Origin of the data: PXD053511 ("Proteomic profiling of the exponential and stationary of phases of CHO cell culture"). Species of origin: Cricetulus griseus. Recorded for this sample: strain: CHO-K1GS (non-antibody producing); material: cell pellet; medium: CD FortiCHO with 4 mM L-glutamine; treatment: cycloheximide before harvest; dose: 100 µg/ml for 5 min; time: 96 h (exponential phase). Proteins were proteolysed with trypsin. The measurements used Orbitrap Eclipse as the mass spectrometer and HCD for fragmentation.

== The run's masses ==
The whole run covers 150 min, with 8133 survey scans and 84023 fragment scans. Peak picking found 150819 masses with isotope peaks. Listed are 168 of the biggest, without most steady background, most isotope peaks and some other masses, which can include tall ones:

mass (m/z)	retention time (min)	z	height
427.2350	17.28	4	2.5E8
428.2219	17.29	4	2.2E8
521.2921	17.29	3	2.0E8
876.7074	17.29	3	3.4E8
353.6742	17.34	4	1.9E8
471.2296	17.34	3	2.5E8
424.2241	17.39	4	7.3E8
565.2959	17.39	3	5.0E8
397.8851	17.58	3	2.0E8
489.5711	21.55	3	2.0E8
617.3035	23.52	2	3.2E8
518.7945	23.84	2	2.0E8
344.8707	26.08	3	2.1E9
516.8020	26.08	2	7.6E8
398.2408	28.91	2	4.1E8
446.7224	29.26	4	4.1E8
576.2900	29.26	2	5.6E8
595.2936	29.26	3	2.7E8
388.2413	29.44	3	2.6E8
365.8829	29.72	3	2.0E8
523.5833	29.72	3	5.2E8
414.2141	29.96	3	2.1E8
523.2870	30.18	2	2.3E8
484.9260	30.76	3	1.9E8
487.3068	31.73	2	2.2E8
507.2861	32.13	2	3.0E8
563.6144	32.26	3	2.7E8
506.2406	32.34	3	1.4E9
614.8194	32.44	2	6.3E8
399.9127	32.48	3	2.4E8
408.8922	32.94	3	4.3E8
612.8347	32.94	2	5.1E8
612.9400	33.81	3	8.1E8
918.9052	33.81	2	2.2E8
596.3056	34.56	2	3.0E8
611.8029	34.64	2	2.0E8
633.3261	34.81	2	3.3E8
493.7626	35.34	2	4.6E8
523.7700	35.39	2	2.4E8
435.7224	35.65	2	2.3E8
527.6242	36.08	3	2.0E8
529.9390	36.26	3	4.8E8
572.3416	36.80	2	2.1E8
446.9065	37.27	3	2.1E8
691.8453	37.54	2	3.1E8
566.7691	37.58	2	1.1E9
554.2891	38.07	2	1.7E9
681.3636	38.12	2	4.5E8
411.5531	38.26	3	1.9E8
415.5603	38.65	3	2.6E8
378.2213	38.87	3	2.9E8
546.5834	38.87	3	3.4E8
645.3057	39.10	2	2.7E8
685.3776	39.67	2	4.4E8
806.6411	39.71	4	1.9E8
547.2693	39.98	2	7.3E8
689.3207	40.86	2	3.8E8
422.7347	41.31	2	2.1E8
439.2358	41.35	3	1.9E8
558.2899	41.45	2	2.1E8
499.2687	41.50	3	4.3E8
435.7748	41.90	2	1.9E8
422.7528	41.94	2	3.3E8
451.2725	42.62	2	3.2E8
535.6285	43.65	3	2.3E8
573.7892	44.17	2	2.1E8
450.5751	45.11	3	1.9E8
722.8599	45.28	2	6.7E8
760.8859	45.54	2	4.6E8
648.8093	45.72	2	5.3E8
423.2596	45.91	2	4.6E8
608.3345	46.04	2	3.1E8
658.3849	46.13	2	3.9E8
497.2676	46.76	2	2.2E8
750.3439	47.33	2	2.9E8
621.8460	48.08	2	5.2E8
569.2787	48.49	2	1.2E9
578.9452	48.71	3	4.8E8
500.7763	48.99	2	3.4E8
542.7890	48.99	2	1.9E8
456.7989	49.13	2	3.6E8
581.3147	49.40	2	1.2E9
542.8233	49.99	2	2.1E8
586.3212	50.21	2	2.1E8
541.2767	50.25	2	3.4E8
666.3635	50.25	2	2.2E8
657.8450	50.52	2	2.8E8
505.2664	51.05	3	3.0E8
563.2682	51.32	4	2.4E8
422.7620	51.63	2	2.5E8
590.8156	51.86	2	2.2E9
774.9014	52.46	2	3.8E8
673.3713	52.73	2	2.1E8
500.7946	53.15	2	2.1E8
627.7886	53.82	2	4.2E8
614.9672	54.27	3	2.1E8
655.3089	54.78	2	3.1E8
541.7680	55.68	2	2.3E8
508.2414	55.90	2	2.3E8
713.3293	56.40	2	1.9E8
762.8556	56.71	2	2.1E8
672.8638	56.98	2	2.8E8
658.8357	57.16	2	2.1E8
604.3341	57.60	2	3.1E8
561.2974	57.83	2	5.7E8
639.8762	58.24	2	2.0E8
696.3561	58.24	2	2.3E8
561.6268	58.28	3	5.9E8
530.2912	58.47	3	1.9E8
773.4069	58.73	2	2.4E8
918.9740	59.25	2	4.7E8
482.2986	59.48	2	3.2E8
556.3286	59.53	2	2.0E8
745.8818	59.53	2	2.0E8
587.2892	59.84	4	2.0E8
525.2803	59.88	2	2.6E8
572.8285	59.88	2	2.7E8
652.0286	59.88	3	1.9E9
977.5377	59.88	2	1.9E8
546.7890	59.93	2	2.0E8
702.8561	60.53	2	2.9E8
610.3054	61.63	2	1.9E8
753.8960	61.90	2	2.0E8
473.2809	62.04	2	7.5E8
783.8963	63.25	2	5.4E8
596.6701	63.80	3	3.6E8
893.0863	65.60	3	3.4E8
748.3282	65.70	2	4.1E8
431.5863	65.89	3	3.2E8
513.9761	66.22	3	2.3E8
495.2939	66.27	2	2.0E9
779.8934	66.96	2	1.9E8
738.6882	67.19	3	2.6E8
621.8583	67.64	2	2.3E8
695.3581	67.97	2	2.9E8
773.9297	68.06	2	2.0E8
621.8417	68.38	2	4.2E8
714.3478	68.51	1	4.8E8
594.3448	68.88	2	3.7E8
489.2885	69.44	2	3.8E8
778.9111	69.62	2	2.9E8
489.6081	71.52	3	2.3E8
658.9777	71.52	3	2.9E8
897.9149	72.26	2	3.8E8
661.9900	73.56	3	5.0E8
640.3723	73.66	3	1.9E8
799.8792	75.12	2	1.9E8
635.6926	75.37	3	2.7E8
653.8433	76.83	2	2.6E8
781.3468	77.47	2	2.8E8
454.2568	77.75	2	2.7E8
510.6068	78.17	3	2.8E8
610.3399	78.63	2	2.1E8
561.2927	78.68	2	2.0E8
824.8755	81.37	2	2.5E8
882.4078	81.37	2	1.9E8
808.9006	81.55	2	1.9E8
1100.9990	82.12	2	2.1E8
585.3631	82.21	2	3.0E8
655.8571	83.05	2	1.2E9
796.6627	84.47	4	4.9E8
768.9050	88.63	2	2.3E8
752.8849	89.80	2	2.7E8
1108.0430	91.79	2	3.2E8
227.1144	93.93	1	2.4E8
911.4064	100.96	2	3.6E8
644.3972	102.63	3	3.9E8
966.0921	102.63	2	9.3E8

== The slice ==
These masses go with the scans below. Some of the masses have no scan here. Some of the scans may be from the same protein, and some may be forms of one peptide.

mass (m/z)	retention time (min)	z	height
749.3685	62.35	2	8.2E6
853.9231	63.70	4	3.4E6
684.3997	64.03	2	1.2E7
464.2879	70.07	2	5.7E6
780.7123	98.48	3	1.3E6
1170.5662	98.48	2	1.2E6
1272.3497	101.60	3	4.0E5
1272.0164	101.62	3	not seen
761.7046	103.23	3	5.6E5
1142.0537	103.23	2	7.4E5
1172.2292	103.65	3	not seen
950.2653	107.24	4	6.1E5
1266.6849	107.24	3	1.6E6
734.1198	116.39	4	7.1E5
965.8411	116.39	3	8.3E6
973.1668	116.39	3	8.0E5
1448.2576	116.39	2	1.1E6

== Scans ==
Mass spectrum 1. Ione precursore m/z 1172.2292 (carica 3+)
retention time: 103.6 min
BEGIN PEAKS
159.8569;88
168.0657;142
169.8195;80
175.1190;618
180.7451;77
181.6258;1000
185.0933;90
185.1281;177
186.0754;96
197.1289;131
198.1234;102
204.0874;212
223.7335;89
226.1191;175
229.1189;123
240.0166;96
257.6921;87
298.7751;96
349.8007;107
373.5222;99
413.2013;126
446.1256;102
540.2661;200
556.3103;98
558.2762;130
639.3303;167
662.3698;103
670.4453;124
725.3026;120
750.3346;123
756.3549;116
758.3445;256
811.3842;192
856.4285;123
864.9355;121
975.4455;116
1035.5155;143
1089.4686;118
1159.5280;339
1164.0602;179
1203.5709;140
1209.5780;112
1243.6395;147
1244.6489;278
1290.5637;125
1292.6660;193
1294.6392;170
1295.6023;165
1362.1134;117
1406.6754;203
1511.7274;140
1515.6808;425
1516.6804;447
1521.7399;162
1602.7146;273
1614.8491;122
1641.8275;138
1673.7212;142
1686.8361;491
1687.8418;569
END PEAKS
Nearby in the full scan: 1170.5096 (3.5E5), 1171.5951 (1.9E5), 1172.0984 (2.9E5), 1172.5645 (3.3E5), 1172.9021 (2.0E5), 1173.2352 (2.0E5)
Peptide: ALLSVTDEHNVDSFISLASPQMGQYGDTDYLK, probable, 90%
Protein: Lysosomal thioesterase PPT2 (I79_016426, G3HZC7)
Peaks accounted for:
b2	185.1281
y5	639.3303
b14-NH3++	756.3549
y13++	758.3445
y7	811.3842
b16-NH3++	856.4285
b16++	864.9355
y10	1159.5280
y22-NH3++	1209.5780
y11	1290.5637
b12	1294.6392
b14-NH3	1511.7274
y13	1515.6808
y13 13C	1516.6804
y14	1602.7146
b15	1641.8275
y15	1673.7212

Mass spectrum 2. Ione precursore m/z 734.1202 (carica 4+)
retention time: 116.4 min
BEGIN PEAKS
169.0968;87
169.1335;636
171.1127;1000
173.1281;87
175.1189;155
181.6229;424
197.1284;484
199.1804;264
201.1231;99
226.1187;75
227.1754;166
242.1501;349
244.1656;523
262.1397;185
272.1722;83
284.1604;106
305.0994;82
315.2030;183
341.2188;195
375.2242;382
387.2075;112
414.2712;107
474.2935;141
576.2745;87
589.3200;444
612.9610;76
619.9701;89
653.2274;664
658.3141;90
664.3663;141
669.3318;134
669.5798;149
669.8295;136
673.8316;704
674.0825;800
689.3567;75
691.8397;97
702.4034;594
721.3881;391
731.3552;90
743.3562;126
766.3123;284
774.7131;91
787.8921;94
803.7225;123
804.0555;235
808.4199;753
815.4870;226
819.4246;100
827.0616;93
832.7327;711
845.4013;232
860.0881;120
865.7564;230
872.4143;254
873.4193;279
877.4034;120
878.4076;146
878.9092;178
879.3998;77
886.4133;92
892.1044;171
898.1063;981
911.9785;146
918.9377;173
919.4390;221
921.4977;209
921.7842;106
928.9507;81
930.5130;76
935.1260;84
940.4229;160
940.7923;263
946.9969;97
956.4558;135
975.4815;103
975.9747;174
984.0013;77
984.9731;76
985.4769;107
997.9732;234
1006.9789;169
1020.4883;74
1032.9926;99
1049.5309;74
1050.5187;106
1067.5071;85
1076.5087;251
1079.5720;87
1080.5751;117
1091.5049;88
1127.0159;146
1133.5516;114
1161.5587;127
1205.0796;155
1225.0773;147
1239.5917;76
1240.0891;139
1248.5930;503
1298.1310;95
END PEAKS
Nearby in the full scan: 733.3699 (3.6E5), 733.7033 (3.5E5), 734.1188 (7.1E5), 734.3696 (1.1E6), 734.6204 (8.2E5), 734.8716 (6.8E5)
Peptide: unidentified

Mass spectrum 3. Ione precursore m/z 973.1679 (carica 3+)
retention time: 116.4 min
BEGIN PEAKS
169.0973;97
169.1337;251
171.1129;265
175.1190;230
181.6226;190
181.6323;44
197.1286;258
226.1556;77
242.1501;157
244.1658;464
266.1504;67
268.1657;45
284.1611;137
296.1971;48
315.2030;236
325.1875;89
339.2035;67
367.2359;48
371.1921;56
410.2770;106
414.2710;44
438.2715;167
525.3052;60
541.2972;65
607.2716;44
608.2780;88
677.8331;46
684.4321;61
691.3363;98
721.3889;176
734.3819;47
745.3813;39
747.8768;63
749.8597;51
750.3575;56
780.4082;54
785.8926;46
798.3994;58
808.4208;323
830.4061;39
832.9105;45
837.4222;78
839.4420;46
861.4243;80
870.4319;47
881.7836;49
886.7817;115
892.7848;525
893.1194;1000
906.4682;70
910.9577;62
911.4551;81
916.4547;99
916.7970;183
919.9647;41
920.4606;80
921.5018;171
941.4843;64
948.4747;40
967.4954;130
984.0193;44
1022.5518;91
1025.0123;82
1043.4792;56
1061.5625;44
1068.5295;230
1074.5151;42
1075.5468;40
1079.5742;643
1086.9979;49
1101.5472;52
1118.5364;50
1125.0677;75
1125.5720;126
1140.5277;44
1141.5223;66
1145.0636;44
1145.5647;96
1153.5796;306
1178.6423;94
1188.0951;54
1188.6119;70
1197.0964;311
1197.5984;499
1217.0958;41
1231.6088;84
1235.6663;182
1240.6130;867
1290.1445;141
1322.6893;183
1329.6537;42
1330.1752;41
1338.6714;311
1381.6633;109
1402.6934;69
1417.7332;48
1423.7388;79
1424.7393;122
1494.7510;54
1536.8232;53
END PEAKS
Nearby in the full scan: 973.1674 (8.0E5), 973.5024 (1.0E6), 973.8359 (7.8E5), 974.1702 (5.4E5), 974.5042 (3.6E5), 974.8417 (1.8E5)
Peptide: LGAPVSSGLSDLFDLTSGVGTLSGSYVAPK + a sodium ion in place of a proton (+21.982 Da) (site open), probable, 90%
Protein: AP complex subunit beta (Ap1b1, A0A8C2MXD4)
Peaks accounted for:
int AP	169.0973
int PV-CO	169.1337
b2	171.1129
int PV	197.1286
y2-H2O	226.1556
b3	242.1501
y2	244.1658
int PVS-H2O	266.1504
int APV	268.1657
int PVS	284.1611
y3	315.2030
int GAPV	325.1875
b4	339.2035
int PVSS	371.1921
a5	410.2770
y4	414.2710
b5	438.2715
b6	525.3052
int PVSSGL	541.2972
y7	721.3889
y8	808.4208
y17++	837.4222
y27+++	892.7848
y27+++ 13C	893.1194
y18++	910.9577
y18++ 13C	911.4551
y9	921.5018
y19++	967.4954
y10	1022.5518
y20++	1025.0123
y11-H2O	1061.5625
y21++	1068.5295
y11	1079.5742
y22++	1125.0677
y22++ 13C	1125.5720
y23-NH3++	1145.0636
y23-NH3++ 13C	1145.5647
y23++	1153.5796
y12	1178.6423
y24-H2O++	1188.0951
y24++	1197.0964
y24++ 13C	1197.5984
y25-H2O++	1231.6088
y13	1235.6663
y25++	1240.6130
y26++	1290.1445
y14	1322.6893
y27++	1338.6714
b14	1381.6633
y29++	1402.6934
y15	1423.7388
y15 13C	1424.7393
b15	1494.7510
y16	1536.8232

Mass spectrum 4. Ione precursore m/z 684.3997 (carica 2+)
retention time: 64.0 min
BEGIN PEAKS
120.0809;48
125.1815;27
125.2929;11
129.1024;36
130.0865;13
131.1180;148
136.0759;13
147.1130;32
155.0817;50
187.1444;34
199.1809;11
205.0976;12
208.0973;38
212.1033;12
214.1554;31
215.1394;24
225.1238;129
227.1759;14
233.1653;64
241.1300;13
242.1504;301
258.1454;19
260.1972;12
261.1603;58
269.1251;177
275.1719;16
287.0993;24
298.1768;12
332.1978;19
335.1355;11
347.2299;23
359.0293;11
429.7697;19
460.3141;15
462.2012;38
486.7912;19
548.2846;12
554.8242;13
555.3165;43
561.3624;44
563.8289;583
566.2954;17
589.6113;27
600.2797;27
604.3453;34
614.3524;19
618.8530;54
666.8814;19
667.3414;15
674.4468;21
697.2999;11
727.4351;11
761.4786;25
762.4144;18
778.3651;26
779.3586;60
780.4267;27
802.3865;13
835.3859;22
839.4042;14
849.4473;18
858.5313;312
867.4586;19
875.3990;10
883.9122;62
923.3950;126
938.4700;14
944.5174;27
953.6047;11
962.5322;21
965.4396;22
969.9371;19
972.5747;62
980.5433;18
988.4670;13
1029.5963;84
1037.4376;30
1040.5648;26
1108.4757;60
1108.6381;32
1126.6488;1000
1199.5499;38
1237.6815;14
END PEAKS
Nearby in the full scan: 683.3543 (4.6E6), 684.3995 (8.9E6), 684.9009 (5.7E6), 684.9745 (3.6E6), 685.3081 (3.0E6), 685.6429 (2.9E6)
Peptide: IQPGNPSLTLSLK, secure, 99%
Protein: AP complex subunit beta (Ap1b1, A0A8C2MXD4)
Peaks accounted for:
y1-H2O	129.1024
y1-NH3	130.0865
y1	147.1130
int PG	155.0817
int LT-CO	187.1444
int NP	212.1033
a2	214.1554
int LT	215.1394
b2-NH3	225.1238
b2	242.1504
y2	260.1972
int PGN	269.1251
int PSL	298.1768
y3	347.2299
y8++	429.7697
y4	460.3141
y9++	486.7912
y11-H2O++	554.8242
y11-NH3++	555.3165
y5	561.3624
y11++	563.8289
int PGNPSL	566.2954
y12-H2O++	618.8530
y6	674.4468
y7	761.4786
y8	858.5313
y9	972.5747
y10	1029.5963
y11-H2O	1108.6381
y11	1126.6488
y12-NH3	1237.6815

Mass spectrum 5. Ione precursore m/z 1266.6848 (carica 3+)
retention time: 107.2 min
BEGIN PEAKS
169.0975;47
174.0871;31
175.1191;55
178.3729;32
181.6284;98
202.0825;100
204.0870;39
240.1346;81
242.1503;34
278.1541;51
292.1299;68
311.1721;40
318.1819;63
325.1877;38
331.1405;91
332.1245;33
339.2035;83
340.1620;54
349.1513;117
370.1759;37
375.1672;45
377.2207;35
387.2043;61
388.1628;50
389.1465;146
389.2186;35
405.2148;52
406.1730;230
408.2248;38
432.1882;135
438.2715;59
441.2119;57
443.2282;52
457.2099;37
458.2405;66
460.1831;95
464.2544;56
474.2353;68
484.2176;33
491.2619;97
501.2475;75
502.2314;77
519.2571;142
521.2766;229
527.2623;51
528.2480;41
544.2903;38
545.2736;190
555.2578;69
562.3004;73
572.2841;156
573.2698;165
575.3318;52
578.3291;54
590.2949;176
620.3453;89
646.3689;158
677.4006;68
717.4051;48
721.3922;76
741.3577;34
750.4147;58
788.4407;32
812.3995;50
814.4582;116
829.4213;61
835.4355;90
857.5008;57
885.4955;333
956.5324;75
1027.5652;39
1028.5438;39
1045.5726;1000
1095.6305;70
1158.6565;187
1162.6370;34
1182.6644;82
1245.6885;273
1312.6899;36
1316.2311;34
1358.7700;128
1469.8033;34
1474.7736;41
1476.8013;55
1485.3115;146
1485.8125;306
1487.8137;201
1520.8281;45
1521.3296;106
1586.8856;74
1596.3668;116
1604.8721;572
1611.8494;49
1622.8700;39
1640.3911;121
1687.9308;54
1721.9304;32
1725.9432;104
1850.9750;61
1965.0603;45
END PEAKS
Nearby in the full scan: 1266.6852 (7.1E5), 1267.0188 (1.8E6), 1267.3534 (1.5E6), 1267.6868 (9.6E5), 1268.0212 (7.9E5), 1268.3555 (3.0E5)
Peptide: NSFGLAPAAPLQVHAPLSPNQTVELSLPLNTVGSVMK, secure, 99%
Protein: AP complex subunit beta (Ap1b1, A0A8C2MXD4)
Peaks accounted for:
int AP	169.0975
a2	174.0871
b2	202.0825
int APA	240.1346
int LQ	242.1503
y2	278.1541
int SFG	292.1299
int APAA	311.1721
int FGL	318.1819
int PLN	325.1877
b3-H2O	331.1405
b3-NH3	332.1245
int PLQ	339.2035
int PNQ	340.1620
b3	349.1513
int GSVM	375.1672
y3	377.2207
b4-H2O	388.1628
b4-NH3	389.1465
int FGLA	389.2186
int SFGL	405.2148
b4	406.1730
int PLQV	438.2715
int PNQT	441.2119
int NQTV	443.2282
y4	464.2544
a5	491.2619
b5-H2O	501.2475
b5-NH3	502.2314
b5	519.2571
y5	521.2766
a6	562.3004
b6-H2O	572.2841
b6-NH3	573.2698
int PLQVH	575.3318
int PAAPLQ	578.3291
b6	590.2949
y6	620.3453
int PLQVHA	646.3689
y7	721.3922
b8-NH3	741.3577
b9-NH3	812.3995
b9	829.4213
y8	835.4355
y10-H2O	1027.5652
y10-NH3	1028.5438
y10	1045.5726
y11	1158.6565
y22++	1162.6370
y12	1245.6885
y13	1358.7700
y14-H2O	1469.8033
b15	1474.7736
y28-NH3++	1476.8013
y28++	1485.3115
y28++ 13C	1485.8125
y14	1487.8137
y29++	1520.8281
y29++ 13C	1521.3296
y15	1586.8856
y31-NH3++	1596.3668
y31++	1604.8721
y32++	1640.3911
y16	1687.9308

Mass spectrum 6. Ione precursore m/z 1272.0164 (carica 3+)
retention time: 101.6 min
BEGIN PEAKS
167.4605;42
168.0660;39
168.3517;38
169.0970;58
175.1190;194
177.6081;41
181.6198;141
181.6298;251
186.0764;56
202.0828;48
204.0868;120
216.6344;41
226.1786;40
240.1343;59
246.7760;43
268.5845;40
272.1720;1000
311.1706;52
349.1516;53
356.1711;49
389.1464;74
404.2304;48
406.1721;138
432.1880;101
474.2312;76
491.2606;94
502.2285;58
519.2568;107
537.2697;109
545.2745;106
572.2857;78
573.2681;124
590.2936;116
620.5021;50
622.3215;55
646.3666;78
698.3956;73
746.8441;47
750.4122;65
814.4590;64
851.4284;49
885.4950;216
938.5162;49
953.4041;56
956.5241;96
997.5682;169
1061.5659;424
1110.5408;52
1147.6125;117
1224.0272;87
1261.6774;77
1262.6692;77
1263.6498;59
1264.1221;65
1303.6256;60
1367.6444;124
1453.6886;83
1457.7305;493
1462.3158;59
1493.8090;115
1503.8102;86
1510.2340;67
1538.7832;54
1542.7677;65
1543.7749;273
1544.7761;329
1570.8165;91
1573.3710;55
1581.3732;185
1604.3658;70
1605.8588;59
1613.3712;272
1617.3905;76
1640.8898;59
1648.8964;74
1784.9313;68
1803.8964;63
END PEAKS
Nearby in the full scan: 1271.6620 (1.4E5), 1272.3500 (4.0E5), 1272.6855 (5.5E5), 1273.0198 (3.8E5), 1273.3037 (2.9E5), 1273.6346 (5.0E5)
Against scan 5, this peptide measures about 15.99 Da heavier. The peaks in common include scan 5's b2, b3, b4, b5 and b6. Shifted by that mass: that scan's y5 to 537.2697, y8 to 851.4284, y10 to 1061.5659, y12 to 1261.6774, y14 to 1503.8102.
Peptide: NSFGLAPAAPLQVHAPLSPNQTVELSLPLNTVGSVM[+15.9949]K, probable, 90%
Protein: AP complex subunit beta (Ap1b1, A0A8C2MXD4)
Peaks accounted for:
b2	202.0828
int APA	240.1343
int APAA	311.1706
b3	349.1516
b4-NH3	389.1464
b4	406.1721
a5	491.2606
b5-NH3	502.2285
b5	519.2568
y5	537.2697
b6-H2O	572.2857
b6-NH3	573.2681
b6	590.2936
int PLQVHA	646.3666
y8	851.4284
y10-CH4SO	997.5682
y10	1061.5659
y12	1261.6774
y14	1503.8102
y31-NH3++	1604.3658

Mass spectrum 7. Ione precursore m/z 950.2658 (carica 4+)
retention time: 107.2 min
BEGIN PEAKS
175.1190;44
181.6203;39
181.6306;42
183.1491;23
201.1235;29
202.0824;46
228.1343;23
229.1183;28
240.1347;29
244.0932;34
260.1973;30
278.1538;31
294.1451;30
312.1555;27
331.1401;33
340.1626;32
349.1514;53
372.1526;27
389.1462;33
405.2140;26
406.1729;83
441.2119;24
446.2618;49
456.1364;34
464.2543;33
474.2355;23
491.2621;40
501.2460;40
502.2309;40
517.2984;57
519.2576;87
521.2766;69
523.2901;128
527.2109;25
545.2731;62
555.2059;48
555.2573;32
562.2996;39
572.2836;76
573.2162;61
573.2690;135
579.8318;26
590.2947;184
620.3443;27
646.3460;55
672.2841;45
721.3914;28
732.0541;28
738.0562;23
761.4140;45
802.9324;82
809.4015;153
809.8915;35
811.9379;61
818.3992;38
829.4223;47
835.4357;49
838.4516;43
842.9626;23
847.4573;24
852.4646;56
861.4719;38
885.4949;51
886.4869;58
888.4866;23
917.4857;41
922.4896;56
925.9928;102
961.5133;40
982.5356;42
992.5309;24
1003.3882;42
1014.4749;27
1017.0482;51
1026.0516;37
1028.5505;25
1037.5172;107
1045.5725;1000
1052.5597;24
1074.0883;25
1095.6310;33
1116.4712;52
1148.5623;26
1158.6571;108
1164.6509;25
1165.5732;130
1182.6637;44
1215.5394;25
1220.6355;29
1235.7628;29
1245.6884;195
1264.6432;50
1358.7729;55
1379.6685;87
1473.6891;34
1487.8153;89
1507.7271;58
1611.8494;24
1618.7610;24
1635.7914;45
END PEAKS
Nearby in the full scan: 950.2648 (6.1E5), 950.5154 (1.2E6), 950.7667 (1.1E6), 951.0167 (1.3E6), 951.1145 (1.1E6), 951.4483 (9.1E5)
The same neutral mass as scan 5, in a different charge state and at about the same time. Recurring here: that scan's y6, y7, y8, y10, y11, y12, y13 and y14.
Peptide: NSFGLAPAAPLQVHAPLSPNQTVELSLPLNTVGSVMK, secure, 99%
Protein: AP complex subunit beta (Ap1b1, A0A8C2MXD4)
Peaks accounted for:
int LS	201.1235
b2	202.0824
int QV	228.1343
int VE	229.1183
int APA	240.1347
y2	278.1538
b3-H2O	331.1401
int PNQ	340.1626
b3	349.1514
b4-NH3	389.1462
int SFGL	405.2140
b4	406.1729
int PNQT	441.2119
y4	464.2543
a5	491.2621
b5-H2O	501.2460
b5-NH3	502.2309
b5	519.2576
y5	521.2766
y10++	523.2901
a6	562.2996
b6-H2O	572.2836
b6-NH3	573.2690
y11++	579.8318
b6	590.2947
y6	620.3443
y7	721.3914
b9	829.4223
y8	835.4357
b17++	842.9626
b18++	886.4869
b19-H2O++	925.9928
y10-NH3	1028.5505
y10	1045.5725
y11	1158.6571
b24++	1220.6355
y12	1245.6884
y13	1358.7729
y14	1487.8153
Probably mixed in: ENDDVVSEDLVQQDVQDLYEAGELK, 3+, precursor 950.78. Ions: b2 244.0932, y2 260.1973, y4 446.2618, y5 517.2984, b5 573.2162, y6 646.3460, b6 672.2841, y7 809.4015, y8 922.4896, b9 1003.3882, y9 1037.5172, b10 1116.4712, y10 1165.5732, b11 1215.5394, y11 1264.6432, y12 1379.6685, y13 1507.7271, y14 1635.7914

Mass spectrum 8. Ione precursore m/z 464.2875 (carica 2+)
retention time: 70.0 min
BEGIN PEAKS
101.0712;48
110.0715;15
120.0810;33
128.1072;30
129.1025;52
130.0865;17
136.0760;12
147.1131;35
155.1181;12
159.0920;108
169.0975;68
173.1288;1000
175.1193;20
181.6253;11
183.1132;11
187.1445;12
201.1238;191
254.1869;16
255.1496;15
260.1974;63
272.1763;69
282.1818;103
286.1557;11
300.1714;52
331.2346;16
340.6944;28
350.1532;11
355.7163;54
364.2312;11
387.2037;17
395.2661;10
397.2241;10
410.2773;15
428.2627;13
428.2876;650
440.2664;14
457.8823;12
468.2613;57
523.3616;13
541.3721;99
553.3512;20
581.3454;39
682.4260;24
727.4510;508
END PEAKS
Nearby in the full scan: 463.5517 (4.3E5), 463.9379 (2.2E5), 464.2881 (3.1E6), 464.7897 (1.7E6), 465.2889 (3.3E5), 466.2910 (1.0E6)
Peptide: TVWLPAIK, secure, 99%
Protein: AP complex subunit beta (Ap1b1, A0A8C2MXD4)
Peaks accounted for:
y1-H2O	129.1025
y1-NH3	130.0865
y1	147.1131
Imm-W	159.0920
int PA	169.0975
a2	173.1288
b2-H2O	183.1132
b2	201.1238
y2	260.1974
int WL-CO	272.1763
int LPA	282.1818
int VW	286.1557
int WL	300.1714
y3	331.2346
y6-NH3++	355.7163
y6++	364.2312
b3	387.2037
int LPAI	395.2661
int WLP	397.2241
y4-H2O	410.2773
y4	428.2876
int WLPA	468.2613
y5	541.3721
y6	727.4510

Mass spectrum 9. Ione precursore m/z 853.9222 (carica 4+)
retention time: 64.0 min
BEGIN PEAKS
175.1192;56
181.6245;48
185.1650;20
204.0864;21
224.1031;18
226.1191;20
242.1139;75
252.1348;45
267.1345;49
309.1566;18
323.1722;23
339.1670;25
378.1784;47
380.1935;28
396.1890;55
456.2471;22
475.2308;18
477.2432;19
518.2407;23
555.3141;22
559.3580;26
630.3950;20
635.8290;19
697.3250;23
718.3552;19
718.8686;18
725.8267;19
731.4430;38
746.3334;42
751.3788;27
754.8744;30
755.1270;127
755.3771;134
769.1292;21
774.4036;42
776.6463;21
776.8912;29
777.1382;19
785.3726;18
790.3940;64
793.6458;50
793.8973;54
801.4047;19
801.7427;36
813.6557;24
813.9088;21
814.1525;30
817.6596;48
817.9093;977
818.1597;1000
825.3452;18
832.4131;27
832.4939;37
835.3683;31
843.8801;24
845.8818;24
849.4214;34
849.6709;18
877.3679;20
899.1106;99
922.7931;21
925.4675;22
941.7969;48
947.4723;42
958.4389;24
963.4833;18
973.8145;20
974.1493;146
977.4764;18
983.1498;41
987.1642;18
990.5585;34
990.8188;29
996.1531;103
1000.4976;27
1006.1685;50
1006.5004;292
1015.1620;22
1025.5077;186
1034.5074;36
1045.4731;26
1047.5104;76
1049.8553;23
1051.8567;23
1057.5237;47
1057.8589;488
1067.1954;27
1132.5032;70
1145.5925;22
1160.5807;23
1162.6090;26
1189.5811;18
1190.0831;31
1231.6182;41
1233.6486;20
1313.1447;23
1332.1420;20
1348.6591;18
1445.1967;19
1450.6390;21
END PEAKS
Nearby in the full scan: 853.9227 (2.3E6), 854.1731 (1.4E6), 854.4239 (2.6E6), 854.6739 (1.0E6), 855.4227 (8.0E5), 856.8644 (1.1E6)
Peptide: no confident match
Part of the spectrum fits: GSLGGGFSSGGFSGGSFSR, 2+, precursor 854.39. Ions: y1 175.1192, y7 697.3250, y10 958.4389, y11 1045.4731, y12 1132.5032, y16 1450.6390

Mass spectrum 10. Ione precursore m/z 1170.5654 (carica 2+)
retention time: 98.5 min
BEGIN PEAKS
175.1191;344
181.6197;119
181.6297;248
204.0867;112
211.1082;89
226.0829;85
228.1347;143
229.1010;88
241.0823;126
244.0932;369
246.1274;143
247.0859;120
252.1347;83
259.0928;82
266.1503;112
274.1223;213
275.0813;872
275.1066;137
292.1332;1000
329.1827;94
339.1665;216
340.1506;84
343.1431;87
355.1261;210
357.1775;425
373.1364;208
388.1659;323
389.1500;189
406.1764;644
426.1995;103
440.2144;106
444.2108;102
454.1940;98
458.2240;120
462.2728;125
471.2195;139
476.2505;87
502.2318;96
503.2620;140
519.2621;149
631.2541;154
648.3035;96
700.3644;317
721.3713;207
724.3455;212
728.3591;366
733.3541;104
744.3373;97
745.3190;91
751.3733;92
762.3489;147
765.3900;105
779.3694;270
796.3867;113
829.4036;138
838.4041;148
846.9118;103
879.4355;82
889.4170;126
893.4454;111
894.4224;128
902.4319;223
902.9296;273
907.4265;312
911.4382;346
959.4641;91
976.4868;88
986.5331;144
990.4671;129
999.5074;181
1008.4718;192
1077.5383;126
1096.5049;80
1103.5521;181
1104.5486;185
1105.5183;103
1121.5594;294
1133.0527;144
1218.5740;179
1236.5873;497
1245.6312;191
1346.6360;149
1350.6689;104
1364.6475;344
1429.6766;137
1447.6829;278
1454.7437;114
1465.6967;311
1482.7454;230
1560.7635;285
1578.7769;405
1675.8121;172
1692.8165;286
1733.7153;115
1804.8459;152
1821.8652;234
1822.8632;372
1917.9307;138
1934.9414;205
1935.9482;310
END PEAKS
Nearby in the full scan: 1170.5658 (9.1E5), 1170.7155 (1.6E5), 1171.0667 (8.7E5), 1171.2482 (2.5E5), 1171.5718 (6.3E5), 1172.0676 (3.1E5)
Peptide: EENVGLHQTLDQTLNELNC[+57.0215]I, secure, 99%
Protein: Tropomyosin 4 (Tpm4, A0A8C2QIX5)
Peaks accounted for:
int EN-H2O	226.0829
int LN	228.1347
b2-H2O	241.0823
int EN	244.0932
int NC[+57.0215]-CO	247.0859
b2	259.0928
y2-H2O	274.1223
int NC[+57.0215]	275.0813
y2	292.1332
int TLN	329.1827
b3-H2O	355.1261
int LDQ	357.1775
b3	373.1364
y3-H2O	388.1659
y3-NH3	389.1500
y3	406.1764
b4-H2O	454.1940
int QTLD	458.2240
int NELN	471.2195
y4-NH3	502.2318
y4	519.2621
y5	648.3035
b13-H2O++	724.3455
b13++	733.3541
y6-H2O	744.3373
y6-NH3	745.3190
a7	751.3733
y6	762.3489
b7	779.3694
b15-NH3++	838.4041
b15++	846.9118
a8	879.4355
b8-H2O	889.4170
b16-H2O++	902.4319
b16-NH3++	902.9296
b8	907.4265
b16++	911.4382
y8	976.4868
b9-H2O	990.4671
b9	1008.4718
b19-NH3++	1096.5049
b10-H2O	1103.5521
y9	1104.5486
b10	1121.5594
b11-H2O	1218.5740
b11	1236.5873
b12-H2O	1346.6360
b12	1364.6475
b13-H2O	1447.6829
b13	1465.6967
b14-H2O	1560.7635
b14	1578.7769
b15-NH3	1675.8121
b15	1692.8165
b16-NH3	1804.8459
b16	1821.8652
b16 13C	1822.8632
b17-NH3	1917.9307
b17	1934.9414
b17 13C	1935.9482

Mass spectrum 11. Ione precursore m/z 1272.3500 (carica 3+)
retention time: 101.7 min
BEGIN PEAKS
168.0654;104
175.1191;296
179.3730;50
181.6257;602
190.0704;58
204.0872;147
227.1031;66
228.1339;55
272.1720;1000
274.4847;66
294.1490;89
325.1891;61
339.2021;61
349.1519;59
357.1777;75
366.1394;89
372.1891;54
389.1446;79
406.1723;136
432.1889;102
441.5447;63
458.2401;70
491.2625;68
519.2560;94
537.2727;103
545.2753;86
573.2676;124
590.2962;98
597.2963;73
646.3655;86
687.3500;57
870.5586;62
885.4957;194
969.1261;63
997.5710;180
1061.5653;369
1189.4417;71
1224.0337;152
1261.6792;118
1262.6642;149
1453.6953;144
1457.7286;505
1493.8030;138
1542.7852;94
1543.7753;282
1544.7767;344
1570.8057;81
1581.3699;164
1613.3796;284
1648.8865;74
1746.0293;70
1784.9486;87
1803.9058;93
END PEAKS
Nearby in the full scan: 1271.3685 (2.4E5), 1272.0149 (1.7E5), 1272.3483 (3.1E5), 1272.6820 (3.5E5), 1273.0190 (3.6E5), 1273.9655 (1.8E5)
Against scan 6, the neutral mass is about 1.00 Da heavier. Recurring here: that scan's b3, b4, b5, b6, y5, y10 and y12.
Peptide: NSFGLAPAAPLQVHAPLSPN[+0.9840]QTVELSLPLNTVGSVM[+15.9949]K, uncertain, 55% or NSFGLAPAAPLQVHAPLSPNQ[+0.9840]TVELSLPLNTVGSVM[+15.9949]K, outside chance, 15% or NSFGLAPAAPLQ[+0.9840]VHAPLSPNQTVELSLPLNTVGSVM[+15.9949]K, outside chance, 15% or NSFGLAPAAPLQVHAPLSPNQTVELSLPLNTVGSVM[+15.9949]K picked at isotope +1, outside chance, 5%
Deamidation and a 13C precursor both add about 1 Da.
Protein: AP complex subunit beta (Ap1b1, A0A8C2MXD4)
Fragments explained for the first candidate:
y2	294.1490
int PLN	325.1891
int PLQ	339.2021
b3	349.1519
int NTVG	372.1891
b4-NH3	389.1446
b4	406.1723
a5	491.2625
b5	519.2560
y5	537.2727
b6-NH3	573.2676
b6	590.2962
int PLQVHA	646.3655
b7	687.3500
y10-CH4SO	997.5710
y10	1061.5653
y12	1261.6792
y28++	1493.8030
y31-CH4SO++	1581.3699
y31++	1613.3796
y32++	1648.8865

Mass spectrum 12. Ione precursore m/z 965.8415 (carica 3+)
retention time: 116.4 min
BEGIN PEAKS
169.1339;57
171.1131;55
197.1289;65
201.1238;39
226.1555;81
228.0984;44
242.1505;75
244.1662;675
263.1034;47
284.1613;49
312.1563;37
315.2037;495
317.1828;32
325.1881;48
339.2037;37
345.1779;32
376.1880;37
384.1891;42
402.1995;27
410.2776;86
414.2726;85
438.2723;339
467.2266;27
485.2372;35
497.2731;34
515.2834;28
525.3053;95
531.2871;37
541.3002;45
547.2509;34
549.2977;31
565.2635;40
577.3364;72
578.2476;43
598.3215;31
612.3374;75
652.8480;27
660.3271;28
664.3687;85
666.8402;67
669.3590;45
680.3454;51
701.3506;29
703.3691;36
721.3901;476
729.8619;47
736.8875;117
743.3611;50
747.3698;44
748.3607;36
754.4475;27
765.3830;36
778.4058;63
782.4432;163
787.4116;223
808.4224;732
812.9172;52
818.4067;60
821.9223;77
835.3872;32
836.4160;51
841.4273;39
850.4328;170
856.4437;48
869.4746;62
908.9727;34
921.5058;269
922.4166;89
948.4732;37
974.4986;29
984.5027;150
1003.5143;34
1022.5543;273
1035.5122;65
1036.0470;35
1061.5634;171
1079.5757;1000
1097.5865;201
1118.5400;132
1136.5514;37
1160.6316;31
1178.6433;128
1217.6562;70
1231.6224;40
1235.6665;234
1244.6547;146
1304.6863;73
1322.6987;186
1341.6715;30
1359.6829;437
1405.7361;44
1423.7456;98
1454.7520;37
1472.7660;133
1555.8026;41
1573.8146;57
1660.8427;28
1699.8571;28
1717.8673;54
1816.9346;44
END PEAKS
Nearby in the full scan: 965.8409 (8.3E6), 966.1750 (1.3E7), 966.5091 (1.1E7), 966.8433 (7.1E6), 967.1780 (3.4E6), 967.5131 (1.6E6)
Compared with scan 3, the neutral mass is about 21.98 Da lighter. Shared peaks include scan 3's y8, y9, y10, y11, y12, y13, y14 and y15. Moved by the same mass: that scan's b14 to 1359.6829, b15 to 1472.7660.
Peptide: LGAPVSSGLSDLFDLTSGVGTLSGSYVAPK, secure, 99%
Protein: AP complex subunit beta (Ap1b1, A0A8C2MXD4)
Peaks accounted for:
int PV-CO	169.1339
b2	171.1131
int PV	197.1289
int LS	201.1238
y2-H2O	226.1555
b3	242.1505
y2	244.1662
int FD	263.1034
int PVS	284.1613
y3	315.2037
int GAPV	325.1881
b4	339.2037
int SSGL	345.1779
int DLF	376.1880
a5	410.2776
y4	414.2726
b5	438.2723
b6	525.3053
y11-H2O++	531.2871
int PVSSGL	541.3002
y5	577.3364
b7	612.3374
y14-H2O++	652.8480
y6	664.3687
b8	669.3590
y7	721.3901
a9	754.4475
b9	782.4432
y8	808.4224
b10	869.4746
y9	921.5058
b11	984.5027
y10	1022.5543
y11-H2O	1061.5634
y11	1079.5757
b12	1097.5865
y12-H2O	1160.6316
y12	1178.6433
y13-H2O	1217.6562
y13	1235.6665
b13	1244.6547
y14-H2O	1304.6863
y14	1322.6987
b14-H2O	1341.6715
b14	1359.6829
y15-H2O	1405.7361
y15	1423.7456
b15-H2O	1454.7520
b15	1472.7660
b16-H2O	1555.8026
b16	1573.8146
b17	1660.8427
b18-H2O	1699.8571
b18	1717.8673
b19	1816.9346

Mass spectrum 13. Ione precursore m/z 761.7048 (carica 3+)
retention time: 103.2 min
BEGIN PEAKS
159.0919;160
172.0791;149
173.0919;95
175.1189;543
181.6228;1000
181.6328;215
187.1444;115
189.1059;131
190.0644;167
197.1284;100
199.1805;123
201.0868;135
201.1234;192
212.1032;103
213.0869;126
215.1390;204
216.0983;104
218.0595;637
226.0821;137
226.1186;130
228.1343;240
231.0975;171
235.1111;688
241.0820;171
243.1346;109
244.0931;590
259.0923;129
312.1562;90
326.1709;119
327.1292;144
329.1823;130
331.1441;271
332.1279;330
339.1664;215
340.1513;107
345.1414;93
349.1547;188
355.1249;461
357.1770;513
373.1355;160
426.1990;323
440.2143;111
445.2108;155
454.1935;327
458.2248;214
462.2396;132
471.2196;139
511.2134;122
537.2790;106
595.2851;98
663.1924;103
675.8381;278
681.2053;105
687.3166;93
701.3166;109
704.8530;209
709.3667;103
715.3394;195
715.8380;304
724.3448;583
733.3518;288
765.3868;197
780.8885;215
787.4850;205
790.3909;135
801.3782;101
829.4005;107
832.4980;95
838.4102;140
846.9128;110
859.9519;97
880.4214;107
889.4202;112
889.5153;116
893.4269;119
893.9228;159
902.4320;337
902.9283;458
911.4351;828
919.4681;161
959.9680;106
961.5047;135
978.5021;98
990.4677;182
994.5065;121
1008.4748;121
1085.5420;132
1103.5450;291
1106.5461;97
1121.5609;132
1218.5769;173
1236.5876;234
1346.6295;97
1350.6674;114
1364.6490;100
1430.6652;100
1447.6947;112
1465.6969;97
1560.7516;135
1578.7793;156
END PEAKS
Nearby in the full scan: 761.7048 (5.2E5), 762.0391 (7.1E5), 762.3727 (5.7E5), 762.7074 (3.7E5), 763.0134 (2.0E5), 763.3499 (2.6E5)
Compared with scan 10, this peptide measures about 57.02 Da lighter. Recurring here: that scan's b10, b11, b12, b13, b13++, b14, b15++ and b16++. Moved by the same mass: scan 10's y2 to 235.1111, y3 to 349.1547, y4 to 462.2396.
Peptide: EENVGLHQTLDQTLNELNCI, secure, 99%
Protein: Tropomyosin 4 (Tpm4, A0A8C2QIX5)
Peaks accounted for:
int TL-CO	187.1444
int NC-CO	190.0644
int TL-H2O	197.1284
int TL	215.1390
int EN-CO	216.0983
int NC	218.0595
int EN-H2O	226.0821
int LN	228.1343
a2	231.0975
y2	235.1111
b2-H2O	241.0820
int EL	243.1346
int EN	244.0931
b2	259.0923
int TLN	329.1823
y3-H2O	331.1441
y3-NH3	332.1279
a3	345.1414
y3	349.1547
b3-H2O	355.1249
int LDQ	357.1770
b3	373.1355
y4-NH3	445.2108
b4-H2O	454.1935
int QTLD	458.2248
y4	462.2396
int NELN	471.2196
b5-H2O	511.2134
y6-H2O	687.3166
b13-H2O++	724.3448
b13++	733.3518
b14-H2O++	780.8885
y7-NH3	801.3782
b15-NH3++	838.4102
b15++	846.9128
b8-H2O	889.4202
y8-NH3	902.4320
b16-NH3++	902.9283
b16++	911.4351
b9-H2O	990.4677
b9	1008.4748
b10-H2O	1103.5450
b10	1121.5609
b11-H2O	1218.5769
b11	1236.5876
b12-H2O	1346.6295
b12	1364.6490
b13-H2O	1447.6947
b13	1465.6969
b14	1578.7793

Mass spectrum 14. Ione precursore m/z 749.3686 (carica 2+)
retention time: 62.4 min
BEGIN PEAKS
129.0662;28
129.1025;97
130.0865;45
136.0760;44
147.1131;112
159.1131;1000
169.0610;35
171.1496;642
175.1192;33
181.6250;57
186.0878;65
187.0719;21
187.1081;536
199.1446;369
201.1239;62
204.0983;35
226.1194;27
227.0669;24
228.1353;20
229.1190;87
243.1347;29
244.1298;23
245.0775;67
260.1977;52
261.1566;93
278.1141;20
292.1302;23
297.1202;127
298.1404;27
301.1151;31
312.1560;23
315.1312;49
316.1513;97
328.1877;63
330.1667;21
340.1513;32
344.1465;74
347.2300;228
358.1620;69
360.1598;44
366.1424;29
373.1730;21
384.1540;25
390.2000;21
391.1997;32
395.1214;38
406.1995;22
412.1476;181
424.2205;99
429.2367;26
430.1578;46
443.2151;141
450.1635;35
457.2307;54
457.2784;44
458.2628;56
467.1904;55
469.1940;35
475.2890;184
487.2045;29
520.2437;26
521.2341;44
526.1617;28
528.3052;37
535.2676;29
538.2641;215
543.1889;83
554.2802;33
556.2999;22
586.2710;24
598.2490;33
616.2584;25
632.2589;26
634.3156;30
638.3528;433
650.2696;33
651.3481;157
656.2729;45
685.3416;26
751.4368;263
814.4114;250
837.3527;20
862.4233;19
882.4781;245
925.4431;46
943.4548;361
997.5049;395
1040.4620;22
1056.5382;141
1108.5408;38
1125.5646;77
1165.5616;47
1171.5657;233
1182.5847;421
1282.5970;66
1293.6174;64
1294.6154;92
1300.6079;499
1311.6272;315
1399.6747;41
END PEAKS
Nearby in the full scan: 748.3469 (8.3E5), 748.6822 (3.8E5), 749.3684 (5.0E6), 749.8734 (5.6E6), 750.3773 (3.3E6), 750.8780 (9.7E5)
Peptide: SVEGQDMLYQSLK, secure, 99%
Protein: AP complex subunit beta (Ap1b1, A0A8C2MXD4)
Peaks accounted for:
y1-H2O	129.1025
y1-NH3	130.0865
Imm-Y	136.0760
y1	147.1131
a2	159.1131
int EG-H2O	169.0610
int GQ	186.0878
int EG	187.0719
b2	187.1081
int SL	201.1239
int VE	229.1190
y2	260.1977
int YQ	292.1302
int EGQ-H2O	297.1202
b3-H2O	298.1404
int GQD	301.1151
int EGQ	315.1312
b3	316.1513
y3	347.2300
int DML	360.1598
b4	373.1730
int EGQD	430.1578
y4-H2O	457.2784
y4-NH3	458.2628
y4	475.2890
y9-H2O++	554.2802
b6-H2O	598.2490
b6	616.2584
y5	638.3528
y6	751.4368
y7	882.4781
y8	997.5049
y9-NH3	1108.5408
y9	1125.5646
y10-NH3	1165.5616
y10	1182.5847
y11-H2O	1293.6174
y11-H2O 13C	1294.6154
y11	1311.6272
Probably mixed in: VVEDIEYLNYNK, 2+, precursor 749.88. Ions: b2 199.1446, y2 261.1566, b3 328.1877, y3 424.2205, b4 443.2151, y4 538.2641, b5 556.2999, y5 651.3481, b6 685.3416, y6 814.4114, y7 943.4548, y8 1056.5382, y9 1171.5657, y10 1300.6079, y11 1399.6747

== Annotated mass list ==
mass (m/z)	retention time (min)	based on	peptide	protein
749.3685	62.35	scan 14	SVEGQDMLYQSLK	Ap1b1
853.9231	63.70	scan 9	unknown	-
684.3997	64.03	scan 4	IQPGNPSLTLSLK	Ap1b1
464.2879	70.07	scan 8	TVWLPAIK	Ap1b1
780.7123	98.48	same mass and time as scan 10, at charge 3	EENVGLHQTLDQTLNELNC[+57.0215]I	Tpm4
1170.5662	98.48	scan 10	EENVGLHQTLDQTLNELNC[+57.0215]I	Tpm4
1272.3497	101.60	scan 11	NSFGLAPAAPLQVHAPLSPN[+0.9840]QTVELSLPLNTVGSVM[+15.9949]K (uncertain)	Ap1b1
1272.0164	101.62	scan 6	NSFGLAPAAPLQVHAPLSPNQTVELSLPLNTVGSVM[+15.9949]K	Ap1b1
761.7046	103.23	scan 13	EENVGLHQTLDQTLNELNCI	Tpm4
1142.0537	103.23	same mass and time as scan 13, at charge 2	EENVGLHQTLDQTLNELNCI	Tpm4
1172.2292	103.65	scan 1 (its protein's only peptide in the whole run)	ALLSVTDEHNVDSFISLASPQMGQYGDTDYLK	Lysosomal thioesterase PPT2 (G3HZC7) (rests on one peptide)
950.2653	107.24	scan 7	NSFGLAPAAPLQVHAPLSPNQTVELSLPLNTVGSVMK	Ap1b1
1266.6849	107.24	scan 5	NSFGLAPAAPLQVHAPLSPNQTVELSLPLNTVGSVMK	Ap1b1
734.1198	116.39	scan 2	unknown	-
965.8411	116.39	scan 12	LGAPVSSGLSDLFDLTSGVGTLSGSYVAPK	Ap1b1
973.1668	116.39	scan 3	LGAPVSSGLSDLFDLTSGVGTLSGSYVAPK plus a sodium ion in place of a proton (+21.982 Da), site not determined	Ap1b1
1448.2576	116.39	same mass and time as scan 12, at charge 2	LGAPVSSGLSDLFDLTSGVGTLSGSYVAPK	Ap1b1

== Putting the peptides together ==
- Scans 3, 4, 5, 6, 7, 8, 11, 12 and 14: 5 peptides of AP complex subunit beta (Ap1b1, A0A8C2MXD4). These scans cover residues 695-732, 773-809, 893-905 and 918-930 of its 950 residues.